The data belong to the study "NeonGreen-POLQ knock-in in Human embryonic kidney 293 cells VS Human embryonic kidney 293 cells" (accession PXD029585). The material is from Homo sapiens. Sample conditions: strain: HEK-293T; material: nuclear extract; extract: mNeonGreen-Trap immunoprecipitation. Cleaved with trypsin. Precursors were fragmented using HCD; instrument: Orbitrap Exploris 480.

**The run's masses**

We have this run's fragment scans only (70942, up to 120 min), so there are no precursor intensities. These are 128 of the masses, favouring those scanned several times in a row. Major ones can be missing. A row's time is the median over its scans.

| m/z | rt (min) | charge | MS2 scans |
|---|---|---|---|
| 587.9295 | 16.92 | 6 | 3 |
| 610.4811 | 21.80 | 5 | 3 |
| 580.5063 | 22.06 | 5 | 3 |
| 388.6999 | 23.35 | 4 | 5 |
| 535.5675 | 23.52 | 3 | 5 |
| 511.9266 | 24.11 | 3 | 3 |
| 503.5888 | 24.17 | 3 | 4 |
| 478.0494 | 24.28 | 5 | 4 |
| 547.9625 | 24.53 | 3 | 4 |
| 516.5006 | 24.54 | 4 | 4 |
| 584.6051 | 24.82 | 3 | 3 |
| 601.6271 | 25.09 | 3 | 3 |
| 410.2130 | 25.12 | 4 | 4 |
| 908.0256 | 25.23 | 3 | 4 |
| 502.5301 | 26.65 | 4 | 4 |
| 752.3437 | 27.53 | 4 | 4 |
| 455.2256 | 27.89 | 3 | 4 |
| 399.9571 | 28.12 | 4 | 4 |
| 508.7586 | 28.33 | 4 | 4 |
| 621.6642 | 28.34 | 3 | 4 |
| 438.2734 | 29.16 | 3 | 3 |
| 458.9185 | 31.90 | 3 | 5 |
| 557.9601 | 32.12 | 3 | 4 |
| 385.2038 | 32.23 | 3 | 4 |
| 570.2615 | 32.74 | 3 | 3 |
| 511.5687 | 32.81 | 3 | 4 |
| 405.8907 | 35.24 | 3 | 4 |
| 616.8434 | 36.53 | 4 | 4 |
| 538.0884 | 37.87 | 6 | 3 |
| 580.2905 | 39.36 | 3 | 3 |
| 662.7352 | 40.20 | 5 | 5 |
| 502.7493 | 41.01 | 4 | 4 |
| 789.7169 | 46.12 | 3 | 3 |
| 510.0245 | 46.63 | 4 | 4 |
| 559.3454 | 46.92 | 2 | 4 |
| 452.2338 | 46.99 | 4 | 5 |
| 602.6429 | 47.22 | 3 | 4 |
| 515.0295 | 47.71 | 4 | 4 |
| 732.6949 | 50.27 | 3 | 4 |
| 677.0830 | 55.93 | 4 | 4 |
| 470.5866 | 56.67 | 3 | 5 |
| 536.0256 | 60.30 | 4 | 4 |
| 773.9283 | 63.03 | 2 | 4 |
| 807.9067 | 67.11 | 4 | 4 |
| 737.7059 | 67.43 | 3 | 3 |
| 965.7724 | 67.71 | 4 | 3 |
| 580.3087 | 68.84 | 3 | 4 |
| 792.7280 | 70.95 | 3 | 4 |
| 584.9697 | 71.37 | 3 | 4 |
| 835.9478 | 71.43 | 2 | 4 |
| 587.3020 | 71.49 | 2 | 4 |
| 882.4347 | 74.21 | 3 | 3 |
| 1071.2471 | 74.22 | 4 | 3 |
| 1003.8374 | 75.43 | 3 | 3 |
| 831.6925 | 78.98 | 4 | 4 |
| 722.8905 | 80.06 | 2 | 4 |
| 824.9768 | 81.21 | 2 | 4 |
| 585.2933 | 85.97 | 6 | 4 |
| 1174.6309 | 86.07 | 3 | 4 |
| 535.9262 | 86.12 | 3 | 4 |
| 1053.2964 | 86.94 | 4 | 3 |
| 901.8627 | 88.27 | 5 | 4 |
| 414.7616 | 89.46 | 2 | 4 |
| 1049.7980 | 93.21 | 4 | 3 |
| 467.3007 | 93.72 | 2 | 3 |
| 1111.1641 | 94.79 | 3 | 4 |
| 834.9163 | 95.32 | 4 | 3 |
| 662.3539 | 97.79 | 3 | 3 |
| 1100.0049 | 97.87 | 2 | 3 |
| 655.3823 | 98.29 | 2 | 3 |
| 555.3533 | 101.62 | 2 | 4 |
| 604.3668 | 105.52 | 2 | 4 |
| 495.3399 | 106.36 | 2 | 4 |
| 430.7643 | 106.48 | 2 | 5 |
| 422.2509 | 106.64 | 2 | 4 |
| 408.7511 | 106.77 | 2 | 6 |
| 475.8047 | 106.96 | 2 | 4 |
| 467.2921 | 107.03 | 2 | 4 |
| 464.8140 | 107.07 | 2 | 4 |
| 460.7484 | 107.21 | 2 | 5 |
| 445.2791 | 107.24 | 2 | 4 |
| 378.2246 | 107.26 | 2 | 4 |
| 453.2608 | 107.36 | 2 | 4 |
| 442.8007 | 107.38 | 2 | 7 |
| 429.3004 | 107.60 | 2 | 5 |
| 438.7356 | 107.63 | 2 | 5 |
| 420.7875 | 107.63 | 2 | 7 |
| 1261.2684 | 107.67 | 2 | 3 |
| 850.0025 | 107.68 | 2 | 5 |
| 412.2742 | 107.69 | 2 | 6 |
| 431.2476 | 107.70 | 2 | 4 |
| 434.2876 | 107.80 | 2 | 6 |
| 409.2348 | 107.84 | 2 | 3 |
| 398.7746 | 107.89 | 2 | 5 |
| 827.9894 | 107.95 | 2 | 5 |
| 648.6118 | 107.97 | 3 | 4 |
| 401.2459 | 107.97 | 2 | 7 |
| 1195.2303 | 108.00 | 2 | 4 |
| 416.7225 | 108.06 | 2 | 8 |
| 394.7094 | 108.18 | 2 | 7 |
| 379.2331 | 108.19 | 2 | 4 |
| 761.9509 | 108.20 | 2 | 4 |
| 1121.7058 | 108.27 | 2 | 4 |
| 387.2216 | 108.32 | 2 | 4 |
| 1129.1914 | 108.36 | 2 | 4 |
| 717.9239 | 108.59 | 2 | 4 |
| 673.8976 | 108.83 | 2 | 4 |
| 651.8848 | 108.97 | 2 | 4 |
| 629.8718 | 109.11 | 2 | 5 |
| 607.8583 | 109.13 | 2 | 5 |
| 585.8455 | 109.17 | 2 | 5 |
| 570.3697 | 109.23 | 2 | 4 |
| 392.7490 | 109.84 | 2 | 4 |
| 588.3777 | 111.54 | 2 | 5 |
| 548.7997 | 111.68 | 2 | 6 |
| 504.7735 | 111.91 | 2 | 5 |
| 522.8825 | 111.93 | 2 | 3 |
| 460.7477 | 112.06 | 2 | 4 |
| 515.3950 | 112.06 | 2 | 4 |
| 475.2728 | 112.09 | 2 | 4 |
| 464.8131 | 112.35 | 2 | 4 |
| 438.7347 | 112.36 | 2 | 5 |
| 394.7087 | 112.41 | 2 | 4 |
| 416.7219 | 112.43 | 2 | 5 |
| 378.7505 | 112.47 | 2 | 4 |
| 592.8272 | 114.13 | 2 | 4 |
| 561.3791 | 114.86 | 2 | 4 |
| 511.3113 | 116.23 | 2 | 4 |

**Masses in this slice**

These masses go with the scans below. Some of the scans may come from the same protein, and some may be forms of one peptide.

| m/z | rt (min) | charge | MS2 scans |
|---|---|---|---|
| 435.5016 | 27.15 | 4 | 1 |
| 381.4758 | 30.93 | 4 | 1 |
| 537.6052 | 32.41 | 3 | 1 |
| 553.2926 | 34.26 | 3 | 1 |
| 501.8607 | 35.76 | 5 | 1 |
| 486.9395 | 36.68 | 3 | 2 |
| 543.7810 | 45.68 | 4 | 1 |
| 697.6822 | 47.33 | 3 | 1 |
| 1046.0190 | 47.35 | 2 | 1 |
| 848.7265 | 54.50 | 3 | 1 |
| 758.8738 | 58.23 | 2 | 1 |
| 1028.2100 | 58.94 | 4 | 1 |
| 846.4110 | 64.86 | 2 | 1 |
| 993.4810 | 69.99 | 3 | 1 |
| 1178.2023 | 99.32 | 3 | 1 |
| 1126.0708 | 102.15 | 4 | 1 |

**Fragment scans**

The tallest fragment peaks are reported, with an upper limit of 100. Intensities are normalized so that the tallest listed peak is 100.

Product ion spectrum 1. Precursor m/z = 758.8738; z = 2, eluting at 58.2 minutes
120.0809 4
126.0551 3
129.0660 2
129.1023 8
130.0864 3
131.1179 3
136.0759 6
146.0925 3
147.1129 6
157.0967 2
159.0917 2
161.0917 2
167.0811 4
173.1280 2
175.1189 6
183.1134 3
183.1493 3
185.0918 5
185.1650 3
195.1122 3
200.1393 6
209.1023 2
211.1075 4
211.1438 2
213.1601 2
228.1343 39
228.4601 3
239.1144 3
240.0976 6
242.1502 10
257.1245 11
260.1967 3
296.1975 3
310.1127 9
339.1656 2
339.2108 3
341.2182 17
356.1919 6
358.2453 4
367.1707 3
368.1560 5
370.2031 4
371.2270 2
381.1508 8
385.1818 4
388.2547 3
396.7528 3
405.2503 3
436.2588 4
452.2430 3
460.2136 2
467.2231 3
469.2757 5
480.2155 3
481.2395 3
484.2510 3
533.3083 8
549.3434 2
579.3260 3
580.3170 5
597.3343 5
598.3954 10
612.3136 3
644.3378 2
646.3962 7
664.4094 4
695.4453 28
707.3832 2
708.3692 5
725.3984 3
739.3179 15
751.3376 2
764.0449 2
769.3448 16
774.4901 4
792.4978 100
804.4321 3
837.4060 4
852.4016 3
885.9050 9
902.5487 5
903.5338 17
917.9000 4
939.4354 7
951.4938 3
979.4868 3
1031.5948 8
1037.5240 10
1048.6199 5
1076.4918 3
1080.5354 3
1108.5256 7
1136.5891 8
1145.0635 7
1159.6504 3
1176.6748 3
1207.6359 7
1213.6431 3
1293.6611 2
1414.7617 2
Proposed peptides:
- DGHAVSIEEYLQR (0.90)
Source protein: Zinc finger E-box-binding homeobox 2 (ZEB2, O60315)
Annotated peaks:
ion	m/z
y1	175.1189
y4	579.3260
y5	708.3692
y6	837.4060
y8	1037.5240
y9	1136.5891
y10	1207.6359
b3	310.1127
b4	381.1508
b5	480.2155
imm Y	136.0759
Likely interfering peptide: INLQQQPPPLQIK/2 at m/z 758.95, with y1 147.1129, b2 228.1343, y2 260.1967, b3 341.2182, y3 388.2547, b4 469.2757, b5 597.3343, y5 598.3954, y6 695.4453, y7 792.4978, y9 1048.6199, y10 1176.6748

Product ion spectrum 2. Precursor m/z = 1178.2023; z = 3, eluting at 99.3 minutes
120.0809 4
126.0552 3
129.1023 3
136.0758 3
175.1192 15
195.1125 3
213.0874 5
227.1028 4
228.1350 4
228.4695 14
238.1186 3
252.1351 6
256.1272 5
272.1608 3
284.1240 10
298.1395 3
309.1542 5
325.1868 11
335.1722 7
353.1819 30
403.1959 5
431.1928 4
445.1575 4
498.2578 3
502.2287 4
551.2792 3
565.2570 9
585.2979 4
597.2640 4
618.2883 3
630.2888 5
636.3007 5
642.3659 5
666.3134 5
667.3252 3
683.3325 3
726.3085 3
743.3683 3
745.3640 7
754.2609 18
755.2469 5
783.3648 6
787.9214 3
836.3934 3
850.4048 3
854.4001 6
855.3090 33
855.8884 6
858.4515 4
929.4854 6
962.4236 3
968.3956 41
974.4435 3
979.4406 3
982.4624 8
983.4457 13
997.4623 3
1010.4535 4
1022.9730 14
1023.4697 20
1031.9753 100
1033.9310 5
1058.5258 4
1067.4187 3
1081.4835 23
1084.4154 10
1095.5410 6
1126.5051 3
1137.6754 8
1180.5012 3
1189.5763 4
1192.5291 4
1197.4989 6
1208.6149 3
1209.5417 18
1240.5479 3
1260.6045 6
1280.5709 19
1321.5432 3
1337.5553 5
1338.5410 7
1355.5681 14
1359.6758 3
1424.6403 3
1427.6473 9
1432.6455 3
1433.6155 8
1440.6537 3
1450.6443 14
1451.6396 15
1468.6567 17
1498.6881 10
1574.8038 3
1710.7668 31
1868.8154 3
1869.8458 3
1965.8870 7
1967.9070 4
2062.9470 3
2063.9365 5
Proposed peptides:
- LGTPEANGQEENDLPPGTPDAFAQLLTCPYCDR (0.90)
Source protein: Zinc finger E-box-binding homeobox 2 (ZEB2, O60315)
Annotated peaks:
ion	m/z
y1	175.1192
y18	1967.9070
b3	272.1608
b5	498.2578
b7	683.3325
b10	997.4623
b11	1126.5051
b12	1240.5479
b13	1355.5681
b14	1468.6567
b6-H2O	551.2792
b7-NH3	666.3134
b9-H2O	850.4048
b10-H2O	979.4406
b13-H2O	1337.5553
b13-NH3	1338.5410
b14-H2O	1450.6443
b14-NH3	1451.6396
a14	1440.6537
imm F	120.0809
imm Y	136.0758

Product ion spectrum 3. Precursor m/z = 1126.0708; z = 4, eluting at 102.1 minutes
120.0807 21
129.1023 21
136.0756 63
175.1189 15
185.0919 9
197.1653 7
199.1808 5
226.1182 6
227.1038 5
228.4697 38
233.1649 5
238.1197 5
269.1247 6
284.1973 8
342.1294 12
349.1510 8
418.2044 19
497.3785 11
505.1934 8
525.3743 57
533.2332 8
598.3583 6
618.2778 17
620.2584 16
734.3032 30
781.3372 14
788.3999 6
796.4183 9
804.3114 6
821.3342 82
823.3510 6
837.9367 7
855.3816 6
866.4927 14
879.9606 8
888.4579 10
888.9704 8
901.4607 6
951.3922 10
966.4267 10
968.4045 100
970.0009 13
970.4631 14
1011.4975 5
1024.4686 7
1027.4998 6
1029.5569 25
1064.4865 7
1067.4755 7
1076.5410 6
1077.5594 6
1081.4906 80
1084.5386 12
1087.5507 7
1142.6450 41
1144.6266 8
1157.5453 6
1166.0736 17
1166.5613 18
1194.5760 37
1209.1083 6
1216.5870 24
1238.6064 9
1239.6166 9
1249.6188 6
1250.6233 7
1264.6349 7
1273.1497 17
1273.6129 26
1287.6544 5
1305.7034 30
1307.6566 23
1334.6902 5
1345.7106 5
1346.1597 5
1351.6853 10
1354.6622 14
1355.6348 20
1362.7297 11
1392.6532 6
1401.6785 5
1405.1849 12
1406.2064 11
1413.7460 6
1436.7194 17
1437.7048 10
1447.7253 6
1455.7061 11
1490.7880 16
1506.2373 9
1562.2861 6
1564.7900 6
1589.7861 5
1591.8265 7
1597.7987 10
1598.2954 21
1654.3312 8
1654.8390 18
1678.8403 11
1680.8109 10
Proposed peptides:
- KLLGLPEDYLYGQTTTYLTYNDFINKELILFSNSDNER (0.99)
Source protein: DNA topoisomerase 2-alpha (TOP2A, P11388)
Annotated peaks:
ion	m/z
y1	175.1189
y3	418.2044
y4	533.2332
y5	620.2584
y6	734.3032
y7	821.3342
y8	968.4045
y9	1081.4906
y10	1194.5760
y11	1307.6566
y12	1436.7194
y13	1564.7900
y14	1678.8403
y16^2	970.0009
y17^2	1027.4998
y18^2	1084.5386
y19^2	1166.0736
y20^2	1216.5870
y21^2	1273.1497
y22^2	1354.6622
y23^2	1405.1849
y24^2	1455.7061
y25^2	1506.2373
b5	525.3743
b8	866.4927
b9	1029.5569
b10	1142.6450
b11	1305.7034
b12	1362.7297
b13	1490.7880
b14	1591.8265
b14^2	796.4183
b27^2	1597.7987
b28^2	1654.3312
y7-NH3	804.3114
y8-NH3	951.3922
y19-NH3^2	1157.5453
y21-NH3^2	1264.6349
y22-NH3^2	1346.1597
y27-H2O^2	1589.7861
b12-NH3	1345.7106
b15-H2O^2	837.9367
b16-H2O^2	888.4579
b16-NH3^2	888.9704
b19-NH3^2	1077.5594
b22-NH3^2	1273.6129
a5	497.3785
internal PE	227.1038
internal LLG	284.1973
internal PED	342.1294
internal YGQ	349.1510
internal PEDY	505.1934
internal PEDYL	618.2778
internal PEDYLY	781.3372
imm F	120.0807
imm Y	136.0756
b27^2 isotope	1598.2954
b28^2 isotope	1654.8390

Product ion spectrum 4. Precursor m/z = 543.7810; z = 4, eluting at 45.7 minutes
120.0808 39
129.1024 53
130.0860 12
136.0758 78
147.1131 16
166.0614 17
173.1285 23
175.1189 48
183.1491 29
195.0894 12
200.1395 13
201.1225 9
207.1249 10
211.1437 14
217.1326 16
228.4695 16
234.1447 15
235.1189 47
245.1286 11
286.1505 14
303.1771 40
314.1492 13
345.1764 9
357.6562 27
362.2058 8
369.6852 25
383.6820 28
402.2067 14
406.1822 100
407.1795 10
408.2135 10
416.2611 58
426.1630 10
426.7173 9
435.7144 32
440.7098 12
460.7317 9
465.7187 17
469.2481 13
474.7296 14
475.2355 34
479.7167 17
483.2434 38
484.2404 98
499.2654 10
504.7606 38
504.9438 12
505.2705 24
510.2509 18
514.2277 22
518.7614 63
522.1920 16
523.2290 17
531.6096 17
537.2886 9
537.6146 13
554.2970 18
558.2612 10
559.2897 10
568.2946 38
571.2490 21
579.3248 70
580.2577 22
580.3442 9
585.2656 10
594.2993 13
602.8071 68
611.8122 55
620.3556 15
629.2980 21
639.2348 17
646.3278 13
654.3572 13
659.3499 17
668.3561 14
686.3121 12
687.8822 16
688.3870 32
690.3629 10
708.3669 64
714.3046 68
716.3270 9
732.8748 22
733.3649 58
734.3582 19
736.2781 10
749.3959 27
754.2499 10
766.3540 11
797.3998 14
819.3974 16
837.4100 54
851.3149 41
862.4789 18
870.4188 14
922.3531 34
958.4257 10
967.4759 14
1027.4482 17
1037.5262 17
Against scan 1, this peptide measures about 655.36 Da heavier. The peaks in common include that scan's y1, y4, y5, y6 and y8.
Proposed peptides:
- KLEERDGHAVSIEEYLQR (0.99)
Source protein: Zinc finger E-box-binding homeobox 2 (ZEB2, O60315)
Annotated peaks:
ion	m/z
y1	175.1189
y2	303.1771
y3	416.2611
y4	579.3248
y5	708.3669
y6	837.4100
y8	1037.5262
b8^2	483.2434
b9^2	518.7614
b10^2	568.2946
b11^2	611.8122
b11^3	408.2135
b12^2	668.3561
b13^2	732.8748
b14^2	797.3998
y2-NH3	286.1505
y5-H2O	690.3629
y6-H2O	819.3974
b8-NH3^2	474.7296
b9-NH3^2	510.2509
b10-H2O^2	559.2897
b11-H2O^2	602.8071
b12-H2O^2	659.3499
b15-NH3^2	870.4188
imm Y	136.0758
Likely interfering peptide: PERDSEPFSNPLAPDGHDVDDPHSFHQSK/6 at m/z 543.75, with y1 147.1131, y2 234.1447, y3 362.2058, y4 499.2654, b5 585.2656, y5 646.3278, b6 714.3046, y6 733.3649, b8 958.4257, y8 967.4759

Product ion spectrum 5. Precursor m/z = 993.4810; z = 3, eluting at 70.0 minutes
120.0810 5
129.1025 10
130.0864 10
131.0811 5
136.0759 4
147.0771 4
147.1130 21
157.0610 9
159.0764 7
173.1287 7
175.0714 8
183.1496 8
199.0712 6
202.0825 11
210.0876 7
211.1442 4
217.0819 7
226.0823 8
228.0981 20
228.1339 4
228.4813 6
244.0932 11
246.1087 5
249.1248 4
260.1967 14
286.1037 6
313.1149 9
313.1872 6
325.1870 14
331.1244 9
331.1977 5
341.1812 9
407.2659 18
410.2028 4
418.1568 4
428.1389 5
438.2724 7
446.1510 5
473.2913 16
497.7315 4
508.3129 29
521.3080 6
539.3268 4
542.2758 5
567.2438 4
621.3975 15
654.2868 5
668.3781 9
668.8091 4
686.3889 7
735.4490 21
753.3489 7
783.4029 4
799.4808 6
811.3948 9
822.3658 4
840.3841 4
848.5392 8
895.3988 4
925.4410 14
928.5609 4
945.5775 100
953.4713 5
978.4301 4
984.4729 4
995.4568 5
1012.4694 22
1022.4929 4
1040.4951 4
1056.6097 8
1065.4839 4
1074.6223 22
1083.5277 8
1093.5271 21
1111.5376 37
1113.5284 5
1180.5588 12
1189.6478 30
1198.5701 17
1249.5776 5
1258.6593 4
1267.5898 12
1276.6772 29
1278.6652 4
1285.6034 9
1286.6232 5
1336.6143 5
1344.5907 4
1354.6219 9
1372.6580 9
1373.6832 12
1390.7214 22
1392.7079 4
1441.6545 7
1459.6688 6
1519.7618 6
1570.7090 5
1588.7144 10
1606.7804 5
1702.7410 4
Proposed peptides:
- ASSISLDHNSVSSSSENSDEPLNLTFIK (0.99)
Source protein: Zinc finger E-box-binding homeobox 2 (ZEB2, O60315)
Annotated peaks:
ion	m/z
y1	147.1130
y2	260.1967
y3	407.2659
y4	508.3129
y5	621.3975
y8	945.5775
y8^2	473.2913
y9	1074.6223
y10	1189.6478
y11	1276.6772
y12	1390.7214
y13	1519.7618
b2	159.0764
b3	246.1087
b8	811.3948
b9	925.4410
b10	1012.4694
b11	1111.5376
b12	1198.5701
b13	1285.6034
b15	1459.6688
b16	1588.7144
b17	1702.7410
b18^2	895.3988
y1-H2O	129.1025
y1-NH3	130.0864
y9-H2O	1056.6097
y11-H2O	1258.6593
y12-NH3	1373.6832
b3-H2O	228.0981
b4-H2O	341.1812
b10-H2O^2	497.7315
b11-H2O	1093.5271
b12-H2O	1180.5588
b13-H2O	1267.5898
b14-H2O	1354.6219
b15-H2O	1441.6545
b16-H2O	1570.7090
a2	131.0811
a8	783.4029
a10	984.4729
internal SS-CO	147.0771
internal SS-H2O	157.0610
internal SS	175.0714
internal PL-CO	183.1496
internal SE-H2O	199.0712
internal NS	202.0825
internal PL	211.1442
internal SE	217.0819
internal EN-H2O	226.0823
internal LN	228.1339
internal EN	244.0932
internal TF	249.1248
internal SEN-H2O	313.1149
internal PLN	325.1870
internal SEN	331.1244
internal SSEN	418.1568
internal PLNL	438.2724
internal ENSD	446.1510
internal PLNLTF	686.3889
imm F	120.0810

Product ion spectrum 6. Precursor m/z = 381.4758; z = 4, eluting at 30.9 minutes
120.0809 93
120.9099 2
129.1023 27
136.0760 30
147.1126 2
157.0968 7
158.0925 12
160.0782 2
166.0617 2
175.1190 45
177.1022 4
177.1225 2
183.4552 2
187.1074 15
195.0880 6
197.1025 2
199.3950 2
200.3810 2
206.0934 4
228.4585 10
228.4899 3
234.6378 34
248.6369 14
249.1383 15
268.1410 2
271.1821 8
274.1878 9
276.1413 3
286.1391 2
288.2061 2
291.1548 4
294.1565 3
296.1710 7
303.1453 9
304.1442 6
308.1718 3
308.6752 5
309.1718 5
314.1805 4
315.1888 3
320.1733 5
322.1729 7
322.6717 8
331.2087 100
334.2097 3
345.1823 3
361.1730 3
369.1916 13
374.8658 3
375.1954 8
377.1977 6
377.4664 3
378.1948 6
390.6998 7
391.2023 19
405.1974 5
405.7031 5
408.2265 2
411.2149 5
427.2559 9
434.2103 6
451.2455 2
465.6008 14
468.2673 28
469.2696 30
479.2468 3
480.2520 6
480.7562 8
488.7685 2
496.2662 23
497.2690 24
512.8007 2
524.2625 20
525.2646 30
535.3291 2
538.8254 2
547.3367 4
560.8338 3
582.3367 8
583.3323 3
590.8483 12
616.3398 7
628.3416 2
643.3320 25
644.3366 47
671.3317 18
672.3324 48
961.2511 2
Proposed peptides:
- KDVSGPLRELRPR (0.90)
Source protein: Na(+)/H(+) exchange regulatory cofactor NHE-RF2 (NHERF2, Q15599)
Annotated peaks:
ion	m/z
y1	175.1190
y4^2	271.1821
y9^2	547.3367
y10^2	590.8483
y12^3	465.6008
y1-NH3	158.0925
y9-NH3^2	538.8254
y10-NH3^2	582.3367
Likely interfering peptide: YRGFFHGVR/3 at m/z 380.20, with y2 274.1878, b2 320.1733, y3 331.2087, y4 468.2673, b4 524.2625, b5 671.3317

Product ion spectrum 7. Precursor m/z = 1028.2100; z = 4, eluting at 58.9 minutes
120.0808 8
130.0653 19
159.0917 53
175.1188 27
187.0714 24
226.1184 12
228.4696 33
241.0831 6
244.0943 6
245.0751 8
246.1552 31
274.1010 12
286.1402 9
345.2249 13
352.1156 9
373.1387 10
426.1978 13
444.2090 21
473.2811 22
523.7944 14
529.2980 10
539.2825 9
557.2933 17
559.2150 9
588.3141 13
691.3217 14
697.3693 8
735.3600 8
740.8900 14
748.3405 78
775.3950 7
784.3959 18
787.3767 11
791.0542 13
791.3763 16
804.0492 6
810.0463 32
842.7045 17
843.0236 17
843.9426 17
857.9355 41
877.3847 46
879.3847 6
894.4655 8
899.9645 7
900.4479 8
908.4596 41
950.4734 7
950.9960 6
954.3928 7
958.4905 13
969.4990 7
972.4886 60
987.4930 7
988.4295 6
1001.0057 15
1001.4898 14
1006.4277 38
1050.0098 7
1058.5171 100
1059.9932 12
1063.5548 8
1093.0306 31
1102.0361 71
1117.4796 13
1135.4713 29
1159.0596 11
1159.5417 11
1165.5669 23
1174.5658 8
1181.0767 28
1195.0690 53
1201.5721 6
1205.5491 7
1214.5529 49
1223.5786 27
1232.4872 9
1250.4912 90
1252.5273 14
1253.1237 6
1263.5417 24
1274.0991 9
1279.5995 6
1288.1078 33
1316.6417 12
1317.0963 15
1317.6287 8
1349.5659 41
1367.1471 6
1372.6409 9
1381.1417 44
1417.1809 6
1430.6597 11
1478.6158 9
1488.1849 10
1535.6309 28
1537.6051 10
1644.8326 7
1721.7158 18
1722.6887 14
Proposed peptides:
- RGPGTPGPVARPSYSSFTQGDSWGEGEVDEEEGCDQVAR (0.99)
Source protein: ADP-ribosylation factor-like protein 6-interacting protein 6 (ARL6IP6, Q8N6S5)
Annotated peaks:
ion	m/z
y1	175.1188
y2	246.1552
y3	345.2249
y4	473.2811
y5	588.3141
y6	691.3217
y7	748.3405
y8	877.3847
y9	1006.4277
y10	1135.4713
y11	1250.4912
y12	1349.5659
y13	1478.6158
y14	1535.6309
y16	1721.7158
y17^2	954.3928
y34^3	1214.5529
b11^2	523.7944
b14^2	697.3693
b15^2	740.8900
b16^2	784.3959
b17^2	857.9355
b18^2	908.4596
b19^2	972.4886
b20^2	1001.0057
b21^2	1058.5171
b22^2	1102.0361
b23^2	1195.0690
b24^2	1223.5786
b25^2	1288.1078
b27^2	1381.1417
b28^2	1430.6597
b29^2	1488.1849
y5-NH3^2	286.1402
y9-H2O	988.4295
y10-H2O	1117.4796
y11-H2O	1232.4872
b16-H2O^2	775.3950
b18-NH3^2	899.9645
b21-NH3^2	1050.0098
b22-H2O^2	1093.0306
b25-NH3^2	1279.5995
b27-NH3^2	1372.6409
internal GE	187.0714
internal DQ	244.0943
internal DE	245.0751
internal GEGE	373.1387
imm F	120.0808
imm W	159.0917

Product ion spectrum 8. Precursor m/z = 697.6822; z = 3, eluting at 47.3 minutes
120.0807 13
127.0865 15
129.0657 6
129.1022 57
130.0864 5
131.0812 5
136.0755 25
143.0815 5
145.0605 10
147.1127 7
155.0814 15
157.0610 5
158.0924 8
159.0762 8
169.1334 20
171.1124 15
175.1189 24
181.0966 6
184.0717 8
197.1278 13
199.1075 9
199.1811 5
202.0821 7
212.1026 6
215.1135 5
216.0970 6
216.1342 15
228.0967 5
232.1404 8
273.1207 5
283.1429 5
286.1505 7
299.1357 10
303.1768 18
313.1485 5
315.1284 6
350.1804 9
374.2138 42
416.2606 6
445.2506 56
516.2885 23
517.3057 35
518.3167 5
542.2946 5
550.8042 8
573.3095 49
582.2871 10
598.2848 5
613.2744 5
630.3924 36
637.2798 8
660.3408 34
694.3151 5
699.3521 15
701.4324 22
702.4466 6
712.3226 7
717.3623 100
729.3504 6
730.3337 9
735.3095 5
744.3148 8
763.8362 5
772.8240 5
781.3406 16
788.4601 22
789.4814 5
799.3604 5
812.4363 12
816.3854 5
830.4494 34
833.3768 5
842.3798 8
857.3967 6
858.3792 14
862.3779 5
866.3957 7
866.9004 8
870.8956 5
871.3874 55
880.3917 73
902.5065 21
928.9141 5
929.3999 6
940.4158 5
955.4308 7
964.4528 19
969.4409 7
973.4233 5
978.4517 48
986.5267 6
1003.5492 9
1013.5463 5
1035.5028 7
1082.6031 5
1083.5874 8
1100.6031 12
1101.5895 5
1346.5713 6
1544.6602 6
Proposed peptides:
- TGSSPNSVSSSPTNSAITQLR (0.95)
Source protein: Zinc finger E-box-binding homeobox 2 (ZEB2, O60315)
Annotated peaks:
ion	m/z
y1	175.1189
y3	416.2606
y4	517.3057
y5	630.3924
y6	701.4324
y7	788.4601
y8	902.5065
y9	1003.5492
y10	1100.6031
y10^2	550.8042
b2	159.0762
b8	730.3337
y1-NH3	158.0924
y9-NH3	986.5267
y10-H2O	1082.6031
y10-NH3	1083.5874
y10-NH3^2	542.2946
b3-H2O	228.0967
b4-H2O	315.1284
b8-H2O	712.3226
b9-H2O	799.3604
b11-H2O	973.4233
a2	131.0812

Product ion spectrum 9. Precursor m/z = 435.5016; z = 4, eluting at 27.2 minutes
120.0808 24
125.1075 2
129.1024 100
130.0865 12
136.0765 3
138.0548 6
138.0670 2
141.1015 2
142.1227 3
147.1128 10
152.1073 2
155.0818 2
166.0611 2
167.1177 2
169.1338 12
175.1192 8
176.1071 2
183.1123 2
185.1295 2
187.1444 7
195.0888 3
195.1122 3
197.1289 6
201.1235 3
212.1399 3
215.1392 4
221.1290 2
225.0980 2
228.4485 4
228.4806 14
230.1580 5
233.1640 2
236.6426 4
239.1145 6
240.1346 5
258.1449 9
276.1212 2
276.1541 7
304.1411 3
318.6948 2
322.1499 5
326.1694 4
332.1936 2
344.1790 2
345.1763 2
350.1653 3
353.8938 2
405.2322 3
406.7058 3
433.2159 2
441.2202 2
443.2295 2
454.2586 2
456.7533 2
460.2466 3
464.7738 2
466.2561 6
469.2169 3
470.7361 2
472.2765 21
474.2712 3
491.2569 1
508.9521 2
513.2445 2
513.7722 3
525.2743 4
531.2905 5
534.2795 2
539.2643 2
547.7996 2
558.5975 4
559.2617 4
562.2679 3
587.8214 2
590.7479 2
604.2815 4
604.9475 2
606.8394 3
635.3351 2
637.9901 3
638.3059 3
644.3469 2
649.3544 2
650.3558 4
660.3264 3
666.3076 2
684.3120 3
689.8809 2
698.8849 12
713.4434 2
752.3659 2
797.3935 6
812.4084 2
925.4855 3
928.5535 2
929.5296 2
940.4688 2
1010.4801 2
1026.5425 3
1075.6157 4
Proposed peptides:
- LTKPSHFTNIKPVEK (0.99)
Source protein: Zinc finger E-box-binding homeobox 2 (ZEB2, O60315)
Annotated peaks:
ion	m/z
y1	147.1128
y2	276.1541
y4	472.2765
y4^2	236.6426
y6	713.4434
y8	928.5535
y8^2	464.7738
y9	1075.6157
y10^2	606.8394
y11^2	650.3558
y12^2	698.8849
y12^3	466.2561
y13^3	508.9521
b2	215.1392
b8^2	456.7533
b9	1026.5425
b9^2	513.7722
y1-H2O	129.1024
y1-NH3	130.0865
y2-H2O	258.1449
y4-H2O	454.2586
y12-H2O^2	689.8809
b2-H2O	197.1289
a2	187.1444
internal PSH-H2O	304.1411
internal PSH	322.1499
internal PVE	326.1694
internal PSHF	469.2169
internal PSHFTN	684.3120
imm F	120.0808

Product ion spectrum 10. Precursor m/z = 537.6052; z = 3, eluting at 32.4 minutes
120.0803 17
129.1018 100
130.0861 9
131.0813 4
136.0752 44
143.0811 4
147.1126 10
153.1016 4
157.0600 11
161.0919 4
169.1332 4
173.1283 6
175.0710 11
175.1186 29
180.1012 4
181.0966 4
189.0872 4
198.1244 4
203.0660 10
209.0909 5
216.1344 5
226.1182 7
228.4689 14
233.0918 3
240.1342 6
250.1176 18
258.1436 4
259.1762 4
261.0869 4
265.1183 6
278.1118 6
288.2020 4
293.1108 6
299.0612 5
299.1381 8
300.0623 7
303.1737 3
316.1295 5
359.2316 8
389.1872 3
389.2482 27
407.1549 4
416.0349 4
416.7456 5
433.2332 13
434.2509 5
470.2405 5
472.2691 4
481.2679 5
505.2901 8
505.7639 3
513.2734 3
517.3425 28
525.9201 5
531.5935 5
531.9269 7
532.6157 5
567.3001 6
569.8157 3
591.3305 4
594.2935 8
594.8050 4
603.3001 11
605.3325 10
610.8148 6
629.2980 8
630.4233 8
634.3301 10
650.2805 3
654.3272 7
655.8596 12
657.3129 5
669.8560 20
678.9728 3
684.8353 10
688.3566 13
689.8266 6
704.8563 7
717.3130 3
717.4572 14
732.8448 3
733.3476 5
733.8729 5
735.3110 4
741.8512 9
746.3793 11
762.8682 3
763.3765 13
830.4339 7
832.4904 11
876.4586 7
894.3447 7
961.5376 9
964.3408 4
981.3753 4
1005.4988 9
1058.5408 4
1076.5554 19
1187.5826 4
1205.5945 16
Proposed peptides:
- KNYEDEDSLKTLR (0.99)
Source protein: DNA topoisomerase 2-alpha (TOP2A, P11388)
Annotated peaks:
ion	m/z
y1	175.1186
y2	288.2020
y3	389.2482
y4	517.3425
y4^2	259.1762
y5	630.4233
y6	717.4572
y6^2	359.2316
y7	832.4904
y7^2	416.7456
y8	961.5376
y8^2	481.2679
y9	1076.5554
y10	1205.5945
y10^2	603.3001
y11^2	684.8353
y12^2	741.8512
b5	650.2805
b7	894.3447
b8	981.3753
y8-H2O^2	472.2691
y9-H2O	1058.5408
y10-H2O	1187.5826
y10-H2O^2	594.2935
y12-H2O^2	732.8448
y12-NH3^2	733.3476
b2-NH3	226.1182
b3-NH3	389.1872
b8-NH3	964.3408
p-H2O^3	531.5935
p-NH3^3	531.9269
internal NYE	407.1549
imm Y	136.0752

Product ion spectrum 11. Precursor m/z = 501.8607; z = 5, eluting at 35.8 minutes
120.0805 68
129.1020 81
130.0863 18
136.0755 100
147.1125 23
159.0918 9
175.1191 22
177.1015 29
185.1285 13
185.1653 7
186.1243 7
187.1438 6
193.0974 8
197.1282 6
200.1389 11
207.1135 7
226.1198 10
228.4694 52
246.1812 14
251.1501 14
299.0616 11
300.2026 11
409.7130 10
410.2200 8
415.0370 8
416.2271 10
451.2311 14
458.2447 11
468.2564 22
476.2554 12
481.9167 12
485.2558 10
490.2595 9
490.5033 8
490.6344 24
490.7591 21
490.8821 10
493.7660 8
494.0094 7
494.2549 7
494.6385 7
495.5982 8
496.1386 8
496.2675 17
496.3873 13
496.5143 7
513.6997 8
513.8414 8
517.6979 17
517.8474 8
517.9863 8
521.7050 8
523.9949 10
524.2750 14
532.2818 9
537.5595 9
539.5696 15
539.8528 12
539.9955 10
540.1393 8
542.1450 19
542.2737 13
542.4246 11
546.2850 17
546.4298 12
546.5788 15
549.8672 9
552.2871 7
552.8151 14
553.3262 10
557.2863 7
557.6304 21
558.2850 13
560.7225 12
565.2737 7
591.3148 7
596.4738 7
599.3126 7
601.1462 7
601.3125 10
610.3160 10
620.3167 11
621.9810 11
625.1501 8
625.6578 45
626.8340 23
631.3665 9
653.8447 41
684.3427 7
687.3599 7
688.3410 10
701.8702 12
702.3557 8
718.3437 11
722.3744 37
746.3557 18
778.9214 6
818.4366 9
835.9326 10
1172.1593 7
Proposed peptides:
- KGPQGYGFNLHSDKSRPGQYIR (0.90)
Source protein: Na(+)/H(+) exchange regulatory cofactor NHE-RF2 (NHERF2, Q15599)
Annotated peaks:
ion	m/z
y1	175.1191
y9^2	552.8151
y11^2	653.8447
y12^2	722.3744
y12^3	481.9167
y13^2	778.9214
y14^2	835.9326
y14^3	557.6304
y16^3	625.6578
b2	186.1243
b5	468.2564
b7	688.3410
b5-NH3	451.2311
b5-NH3^2	226.1198
imm F	120.0805
imm Y	136.0755

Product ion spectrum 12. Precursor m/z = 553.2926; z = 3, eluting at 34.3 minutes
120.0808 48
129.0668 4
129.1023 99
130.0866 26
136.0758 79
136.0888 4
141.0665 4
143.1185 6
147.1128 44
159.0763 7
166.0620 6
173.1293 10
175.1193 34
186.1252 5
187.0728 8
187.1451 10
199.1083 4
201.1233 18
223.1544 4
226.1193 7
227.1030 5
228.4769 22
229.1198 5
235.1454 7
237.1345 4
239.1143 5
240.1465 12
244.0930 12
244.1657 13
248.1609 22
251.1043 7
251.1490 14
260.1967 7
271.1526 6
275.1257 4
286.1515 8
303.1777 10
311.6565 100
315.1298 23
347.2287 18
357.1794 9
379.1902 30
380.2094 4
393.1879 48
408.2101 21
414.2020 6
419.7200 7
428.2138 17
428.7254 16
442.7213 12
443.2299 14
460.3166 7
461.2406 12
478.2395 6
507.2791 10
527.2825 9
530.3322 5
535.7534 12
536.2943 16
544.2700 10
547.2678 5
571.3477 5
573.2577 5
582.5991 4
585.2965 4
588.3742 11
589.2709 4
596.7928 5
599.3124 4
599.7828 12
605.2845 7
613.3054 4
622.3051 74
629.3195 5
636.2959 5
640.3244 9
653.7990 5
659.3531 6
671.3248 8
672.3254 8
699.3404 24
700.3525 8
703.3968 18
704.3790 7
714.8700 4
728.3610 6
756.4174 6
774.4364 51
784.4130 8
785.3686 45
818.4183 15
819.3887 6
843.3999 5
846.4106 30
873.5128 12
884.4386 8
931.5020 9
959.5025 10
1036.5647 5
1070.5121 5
Proposed peptides:
- GGRHVDYVADQIVTK (0.99)
Source protein: DNA topoisomerase 2-alpha (TOP2A, P11388)
Annotated peaks:
ion	m/z
y1	147.1128
y2	248.1609
y3	347.2287
y4	460.3166
y5	588.3742
y6	703.3968
y7	774.4364
y8	873.5128
y9	1036.5647
b3	271.1526
b4	408.2101
b5	507.2791
b6	622.3051
b6^2	311.6565
b7	785.3686
b7^2	393.1879
b8	884.4386
b8^2	442.7213
b9^2	478.2395
b10	1070.5121
b10^2	535.7534
b11^2	599.7828
y1-H2O	129.1023
y1-NH3	130.0866
y5-NH3	571.3477
y7-H2O	756.4174
b6-NH3	605.2845
internal AD-CO	159.0763
internal VT-CO	173.1293
internal AD	187.0728
internal VT	201.1233
internal HV	237.1345
internal DQ	244.0930
internal ADQ	315.1298
internal DQI	357.1794
internal ADQI	428.2138
imm Y	136.0758

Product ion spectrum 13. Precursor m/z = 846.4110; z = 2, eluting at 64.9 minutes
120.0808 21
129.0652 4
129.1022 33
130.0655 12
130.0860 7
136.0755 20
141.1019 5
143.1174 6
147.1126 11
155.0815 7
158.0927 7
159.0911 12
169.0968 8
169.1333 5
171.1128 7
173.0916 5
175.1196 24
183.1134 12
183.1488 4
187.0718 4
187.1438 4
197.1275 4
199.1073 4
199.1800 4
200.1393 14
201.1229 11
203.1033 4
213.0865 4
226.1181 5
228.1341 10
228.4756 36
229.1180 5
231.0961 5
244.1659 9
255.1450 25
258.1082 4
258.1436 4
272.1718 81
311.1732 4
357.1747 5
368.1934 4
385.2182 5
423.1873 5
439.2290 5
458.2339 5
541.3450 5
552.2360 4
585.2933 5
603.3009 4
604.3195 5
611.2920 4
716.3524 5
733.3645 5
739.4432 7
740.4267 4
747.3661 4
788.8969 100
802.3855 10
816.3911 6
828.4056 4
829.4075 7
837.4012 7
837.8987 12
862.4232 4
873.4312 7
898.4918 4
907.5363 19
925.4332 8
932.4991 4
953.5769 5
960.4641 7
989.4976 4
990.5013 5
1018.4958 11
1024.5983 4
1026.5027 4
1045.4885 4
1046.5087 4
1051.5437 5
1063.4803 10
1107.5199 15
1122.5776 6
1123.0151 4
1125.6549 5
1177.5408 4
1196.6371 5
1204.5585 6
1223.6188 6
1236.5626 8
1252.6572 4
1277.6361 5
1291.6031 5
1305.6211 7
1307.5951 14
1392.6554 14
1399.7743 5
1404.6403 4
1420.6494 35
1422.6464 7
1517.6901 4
Proposed peptides:
- DLRAEFSAGAWSEPR (0.99)
Source protein: ADP-ribosylation factor-like protein 6-interacting protein 6 (ARL6IP6, Q8N6S5)
Annotated peaks:
ion	m/z
y1	175.1196
y2	272.1718
y7	802.3855
y8	873.4312
y9	960.4641
y10	1107.5199
y11	1236.5626
y12	1307.5951
y14^2	788.8969
b2	229.1180
b3	385.2182
b5	585.2933
b10	1018.4958
b11	1204.5585
b12	1291.6031
b13	1420.6494
b14	1517.6901
y1-NH3	158.0927
y2-NH3	255.1450
b3-NH3	368.1934
b4-NH3	439.2290
a2	201.1229
a10	990.5013
a13	1392.6554
p-H2O^2	837.4012
p-NH3^2	837.8987
internal AG	129.0652
imm F	120.0808
imm W	159.0911

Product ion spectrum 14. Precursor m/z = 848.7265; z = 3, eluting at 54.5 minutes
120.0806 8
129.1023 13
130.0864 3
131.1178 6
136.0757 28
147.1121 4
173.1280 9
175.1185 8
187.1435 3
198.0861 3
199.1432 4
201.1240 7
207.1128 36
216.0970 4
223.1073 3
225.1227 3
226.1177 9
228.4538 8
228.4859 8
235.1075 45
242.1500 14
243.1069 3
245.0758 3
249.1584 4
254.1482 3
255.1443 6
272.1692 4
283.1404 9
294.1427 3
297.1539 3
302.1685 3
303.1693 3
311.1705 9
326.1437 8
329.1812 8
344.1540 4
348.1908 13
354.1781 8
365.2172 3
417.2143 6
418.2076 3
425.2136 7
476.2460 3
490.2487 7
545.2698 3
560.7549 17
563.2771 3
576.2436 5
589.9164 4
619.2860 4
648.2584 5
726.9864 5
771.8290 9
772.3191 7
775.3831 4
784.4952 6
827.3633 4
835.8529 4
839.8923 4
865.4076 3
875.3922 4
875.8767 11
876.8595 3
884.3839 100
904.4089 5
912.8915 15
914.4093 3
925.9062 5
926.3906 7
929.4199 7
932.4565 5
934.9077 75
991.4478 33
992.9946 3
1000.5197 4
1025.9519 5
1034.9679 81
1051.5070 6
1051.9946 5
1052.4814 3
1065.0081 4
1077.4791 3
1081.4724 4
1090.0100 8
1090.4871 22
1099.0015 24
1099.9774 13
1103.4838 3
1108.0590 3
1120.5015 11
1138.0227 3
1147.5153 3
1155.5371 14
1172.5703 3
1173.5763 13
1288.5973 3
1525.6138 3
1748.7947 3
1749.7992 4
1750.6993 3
Proposed peptides:
- AYLQSITPQGYSDSEERESMPR (0.99)
Source protein: Zinc finger E-box-binding homeobox 2 (ZEB2, O60315)
Annotated peaks:
ion	m/z
y1	175.1185
y2	272.1692
y4	490.2487
y5	619.2860
y6	775.3831
y9	1120.5015
y9^2	560.7549
y13^2	771.8290
y14^2	835.8529
y15^2	884.3839
y16^2	934.9077
y17^2	991.4478
y18^2	1034.9679
y19^2	1099.0015
y20^2	1155.5371
b2	235.1075
b3	348.1908
b4	476.2460
b5	563.2771
y2-NH3	255.1443
y9-NH3	1103.4838
y13-NH3	1525.6138
y15-NH3^2	875.8767
y16-H2O^2	925.9062
y16-NH3^2	926.3906
y18-H2O^2	1025.9519
y19-NH3^2	1090.4871
b5-H2O	545.2698
a2	207.1128
internal SI-CO	173.1280
internal QS-H2O	198.0861
internal SI	201.1240
internal QS	216.0970
internal PQ	226.1177
internal LQ	242.1500
internal PQG	283.1404
internal SIT	302.1685
internal LQS-H2O	311.1705
internal LQS	329.1812
internal PQGYSD	648.2584
imm Y	136.0757
Likely interfering peptide: GGQTVPGQAPLCFDPGSPASDKTEGK/3 at m/z 848.74, with y1 147.1121, b3 243.1069, b4 344.1540, y12 1173.5763, y13 1288.5973

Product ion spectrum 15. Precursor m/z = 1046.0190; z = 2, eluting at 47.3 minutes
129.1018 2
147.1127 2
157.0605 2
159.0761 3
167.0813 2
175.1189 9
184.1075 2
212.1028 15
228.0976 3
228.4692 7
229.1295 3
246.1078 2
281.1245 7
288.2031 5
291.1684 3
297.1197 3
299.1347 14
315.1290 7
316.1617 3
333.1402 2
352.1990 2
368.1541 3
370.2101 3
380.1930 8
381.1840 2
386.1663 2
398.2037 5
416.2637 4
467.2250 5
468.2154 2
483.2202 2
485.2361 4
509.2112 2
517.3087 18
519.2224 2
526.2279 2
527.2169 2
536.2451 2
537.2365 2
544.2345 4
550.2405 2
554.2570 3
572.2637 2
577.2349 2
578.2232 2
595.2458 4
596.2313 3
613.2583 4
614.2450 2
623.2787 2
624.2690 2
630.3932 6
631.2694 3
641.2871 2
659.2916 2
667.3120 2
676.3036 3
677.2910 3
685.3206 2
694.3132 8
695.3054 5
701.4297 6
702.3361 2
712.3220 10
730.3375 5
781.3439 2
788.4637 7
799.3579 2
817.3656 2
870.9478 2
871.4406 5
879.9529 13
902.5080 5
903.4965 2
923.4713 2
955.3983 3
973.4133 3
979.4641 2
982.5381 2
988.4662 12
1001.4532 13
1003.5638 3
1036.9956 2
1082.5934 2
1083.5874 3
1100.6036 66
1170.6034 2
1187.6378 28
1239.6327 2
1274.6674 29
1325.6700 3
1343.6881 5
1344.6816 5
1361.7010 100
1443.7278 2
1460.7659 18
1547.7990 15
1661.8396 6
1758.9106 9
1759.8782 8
The same neutral mass as scan 8, in a different charge state and at about the same time. The peaks in common include scan 8's y3, y4, y5, y6, y7, y8, y9 and y10.
Proposed peptides:
- TGSSPNSVSSSPTNSAITQLR (0.99)
Source protein: Zinc finger E-box-binding homeobox 2 (ZEB2, O60315)
Annotated peaks:
ion	m/z
y1	175.1189
y2	288.2031
y3	416.2637
y4	517.3087
y5	630.3932
y6	701.4297
y7	788.4637
y8	902.5080
y9	1003.5638
y10	1100.6036
y11	1187.6378
y12	1274.6674
y13	1361.7010
y14	1460.7659
y15	1547.7990
y16	1661.8396
y17	1758.9106
y17^2	879.9529
y18^2	923.4713
b2	159.0761
b3	246.1078
b4	333.1402
b6	544.2345
b7	631.2694
b8	730.3375
b9	817.3656
y10-H2O	1082.5934
y10-NH3	1083.5874
y11-NH3	1170.6034
y13-H2O	1343.6881
y13-NH3	1344.6816
y14-NH3	1443.7278
y17-H2O^2	870.9478
y17-NH3^2	871.4406
b3-H2O	228.0976
b4-H2O	315.1290
b6-H2O	526.2279
b7-H2O	613.2583
b7-NH3	614.2450
b8-H2O	712.3220
b9-H2O	799.3579
b11-H2O	973.4133
internal PN-CO	184.1075
internal PN	212.1028
internal SPN-H2O	281.1245
internal SPN	299.1347
internal SSPN	386.1663
internal PNSV	398.2037
internal PNSVS	485.2361
internal PNSVSS	572.2637

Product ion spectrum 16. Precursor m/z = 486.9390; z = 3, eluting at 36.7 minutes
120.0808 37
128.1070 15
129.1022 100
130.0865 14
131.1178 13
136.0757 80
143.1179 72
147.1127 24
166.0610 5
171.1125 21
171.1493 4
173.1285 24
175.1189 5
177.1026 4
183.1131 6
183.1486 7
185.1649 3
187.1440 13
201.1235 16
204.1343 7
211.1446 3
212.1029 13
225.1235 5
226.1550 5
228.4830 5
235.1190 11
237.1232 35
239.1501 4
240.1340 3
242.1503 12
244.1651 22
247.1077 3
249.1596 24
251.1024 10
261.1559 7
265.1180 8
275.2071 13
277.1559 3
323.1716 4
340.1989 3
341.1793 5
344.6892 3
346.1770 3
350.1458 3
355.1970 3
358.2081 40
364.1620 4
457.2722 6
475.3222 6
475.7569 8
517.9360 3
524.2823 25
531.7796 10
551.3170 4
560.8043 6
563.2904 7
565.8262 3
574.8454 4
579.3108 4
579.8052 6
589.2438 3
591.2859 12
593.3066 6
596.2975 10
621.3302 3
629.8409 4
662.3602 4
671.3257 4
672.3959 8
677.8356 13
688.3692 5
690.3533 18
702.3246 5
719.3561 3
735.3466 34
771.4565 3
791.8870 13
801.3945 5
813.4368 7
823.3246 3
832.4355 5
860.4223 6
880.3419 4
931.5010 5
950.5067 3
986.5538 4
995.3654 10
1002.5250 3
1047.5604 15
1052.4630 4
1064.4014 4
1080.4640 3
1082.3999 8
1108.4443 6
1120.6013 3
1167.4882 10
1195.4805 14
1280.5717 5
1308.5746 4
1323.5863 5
Proposed peptides:
- AVLQPHENIVPNK (0.99)
Source protein: Zinc finger E-box-binding homeobox 2 (ZEB2, O60315)
Annotated peaks:
ion	m/z
y1	147.1127
y2	261.1559
y3	358.2081
y4	457.2722
y7	813.4368
y8	950.5067
y8^2	475.7569
y9	1047.5604
y9^2	524.2823
b2	171.1125
b9	1002.5250
y1-H2O	129.1022
y1-NH3	130.0865
y3-H2O	340.1989
y3-NH3	341.1793
y10-H2O^2	579.3108
y10-NH3^2	579.8052
a2	143.1179
internal PHE	364.1620
internal PHENI	591.2859
internal PHENIV	690.3533

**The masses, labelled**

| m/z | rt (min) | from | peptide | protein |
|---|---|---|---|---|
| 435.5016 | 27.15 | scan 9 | LTKPSHFTNIKPVEK | ZEB2 |
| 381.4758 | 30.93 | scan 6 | KDVSGPLRELRPR | NHERF2 |
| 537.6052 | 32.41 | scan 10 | KNYEDEDSLKTLR | TOP2A |
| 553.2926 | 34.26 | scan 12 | GGRHVDYVADQIVTK | TOP2A |
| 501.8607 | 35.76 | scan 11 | KGPQGYGFNLHSDKSRPGQYIR | NHERF2 |
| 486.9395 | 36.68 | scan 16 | AVLQPHENIVPNK | ZEB2 |
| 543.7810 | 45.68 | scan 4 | KLEERDGHAVSIEEYLQR | ZEB2 |
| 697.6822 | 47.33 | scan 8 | TGSSPNSVSSSPTNSAITQLR | ZEB2 |
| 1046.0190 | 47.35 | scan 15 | TGSSPNSVSSSPTNSAITQLR | ZEB2 |
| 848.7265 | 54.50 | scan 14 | AYLQSITPQGYSDSEERESMPR | ZEB2 |
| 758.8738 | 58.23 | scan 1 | DGHAVSIEEYLQR | ZEB2 |
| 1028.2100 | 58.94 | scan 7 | RGPGTPGPVARPSYSSFTQGDSWGEGEVDEEEGCDQVAR | ARL6IP6 |
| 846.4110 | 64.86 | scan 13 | DLRAEFSAGAWSEPR | ARL6IP6 |
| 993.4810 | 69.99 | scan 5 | ASSISLDHNSVSSSSENSDEPLNLTFIK | ZEB2 |
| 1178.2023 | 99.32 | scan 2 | LGTPEANGQEENDLPPGTPDAFAQLLTCPYCDR | ZEB2 |
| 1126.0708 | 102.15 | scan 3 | KLLGLPEDYLYGQTTTYLTYNDFINKELILFSNSDNER | TOP2A |

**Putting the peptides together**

- Scans 1, 2, 4, 5, 8, 9, 14, 15 and 16: 8 peptides of Zinc finger E-box-binding homeobox 2 (ZEB2, O60315). These scans cover residues 152-169, 186-218, 350-370, 612-624, 760-774, 839-866 and 1111-1132 of its 1214 residues.
- Scans 3, 10 and 12: 3 peptides of DNA topoisomerase 2-alpha (TOP2A, P11388). These scans cover residues 322-336, 520-532 and 676-713 of its 1531 residues.
- Scans 6 and 11: 2 peptides of Na(+)/H(+) exchange regulatory cofactor NHE-RF2 (NHERF2, Q15599). These scans cover residues 138-150 and 156-177 of its 337 residues.
- Scans 7 and 13: 2 peptides of ADP-ribosylation factor-like protein 6-interacting protein 6 (ARL6IP6, Q8N6S5). These scans cover residues 15-68 of its 226 residues.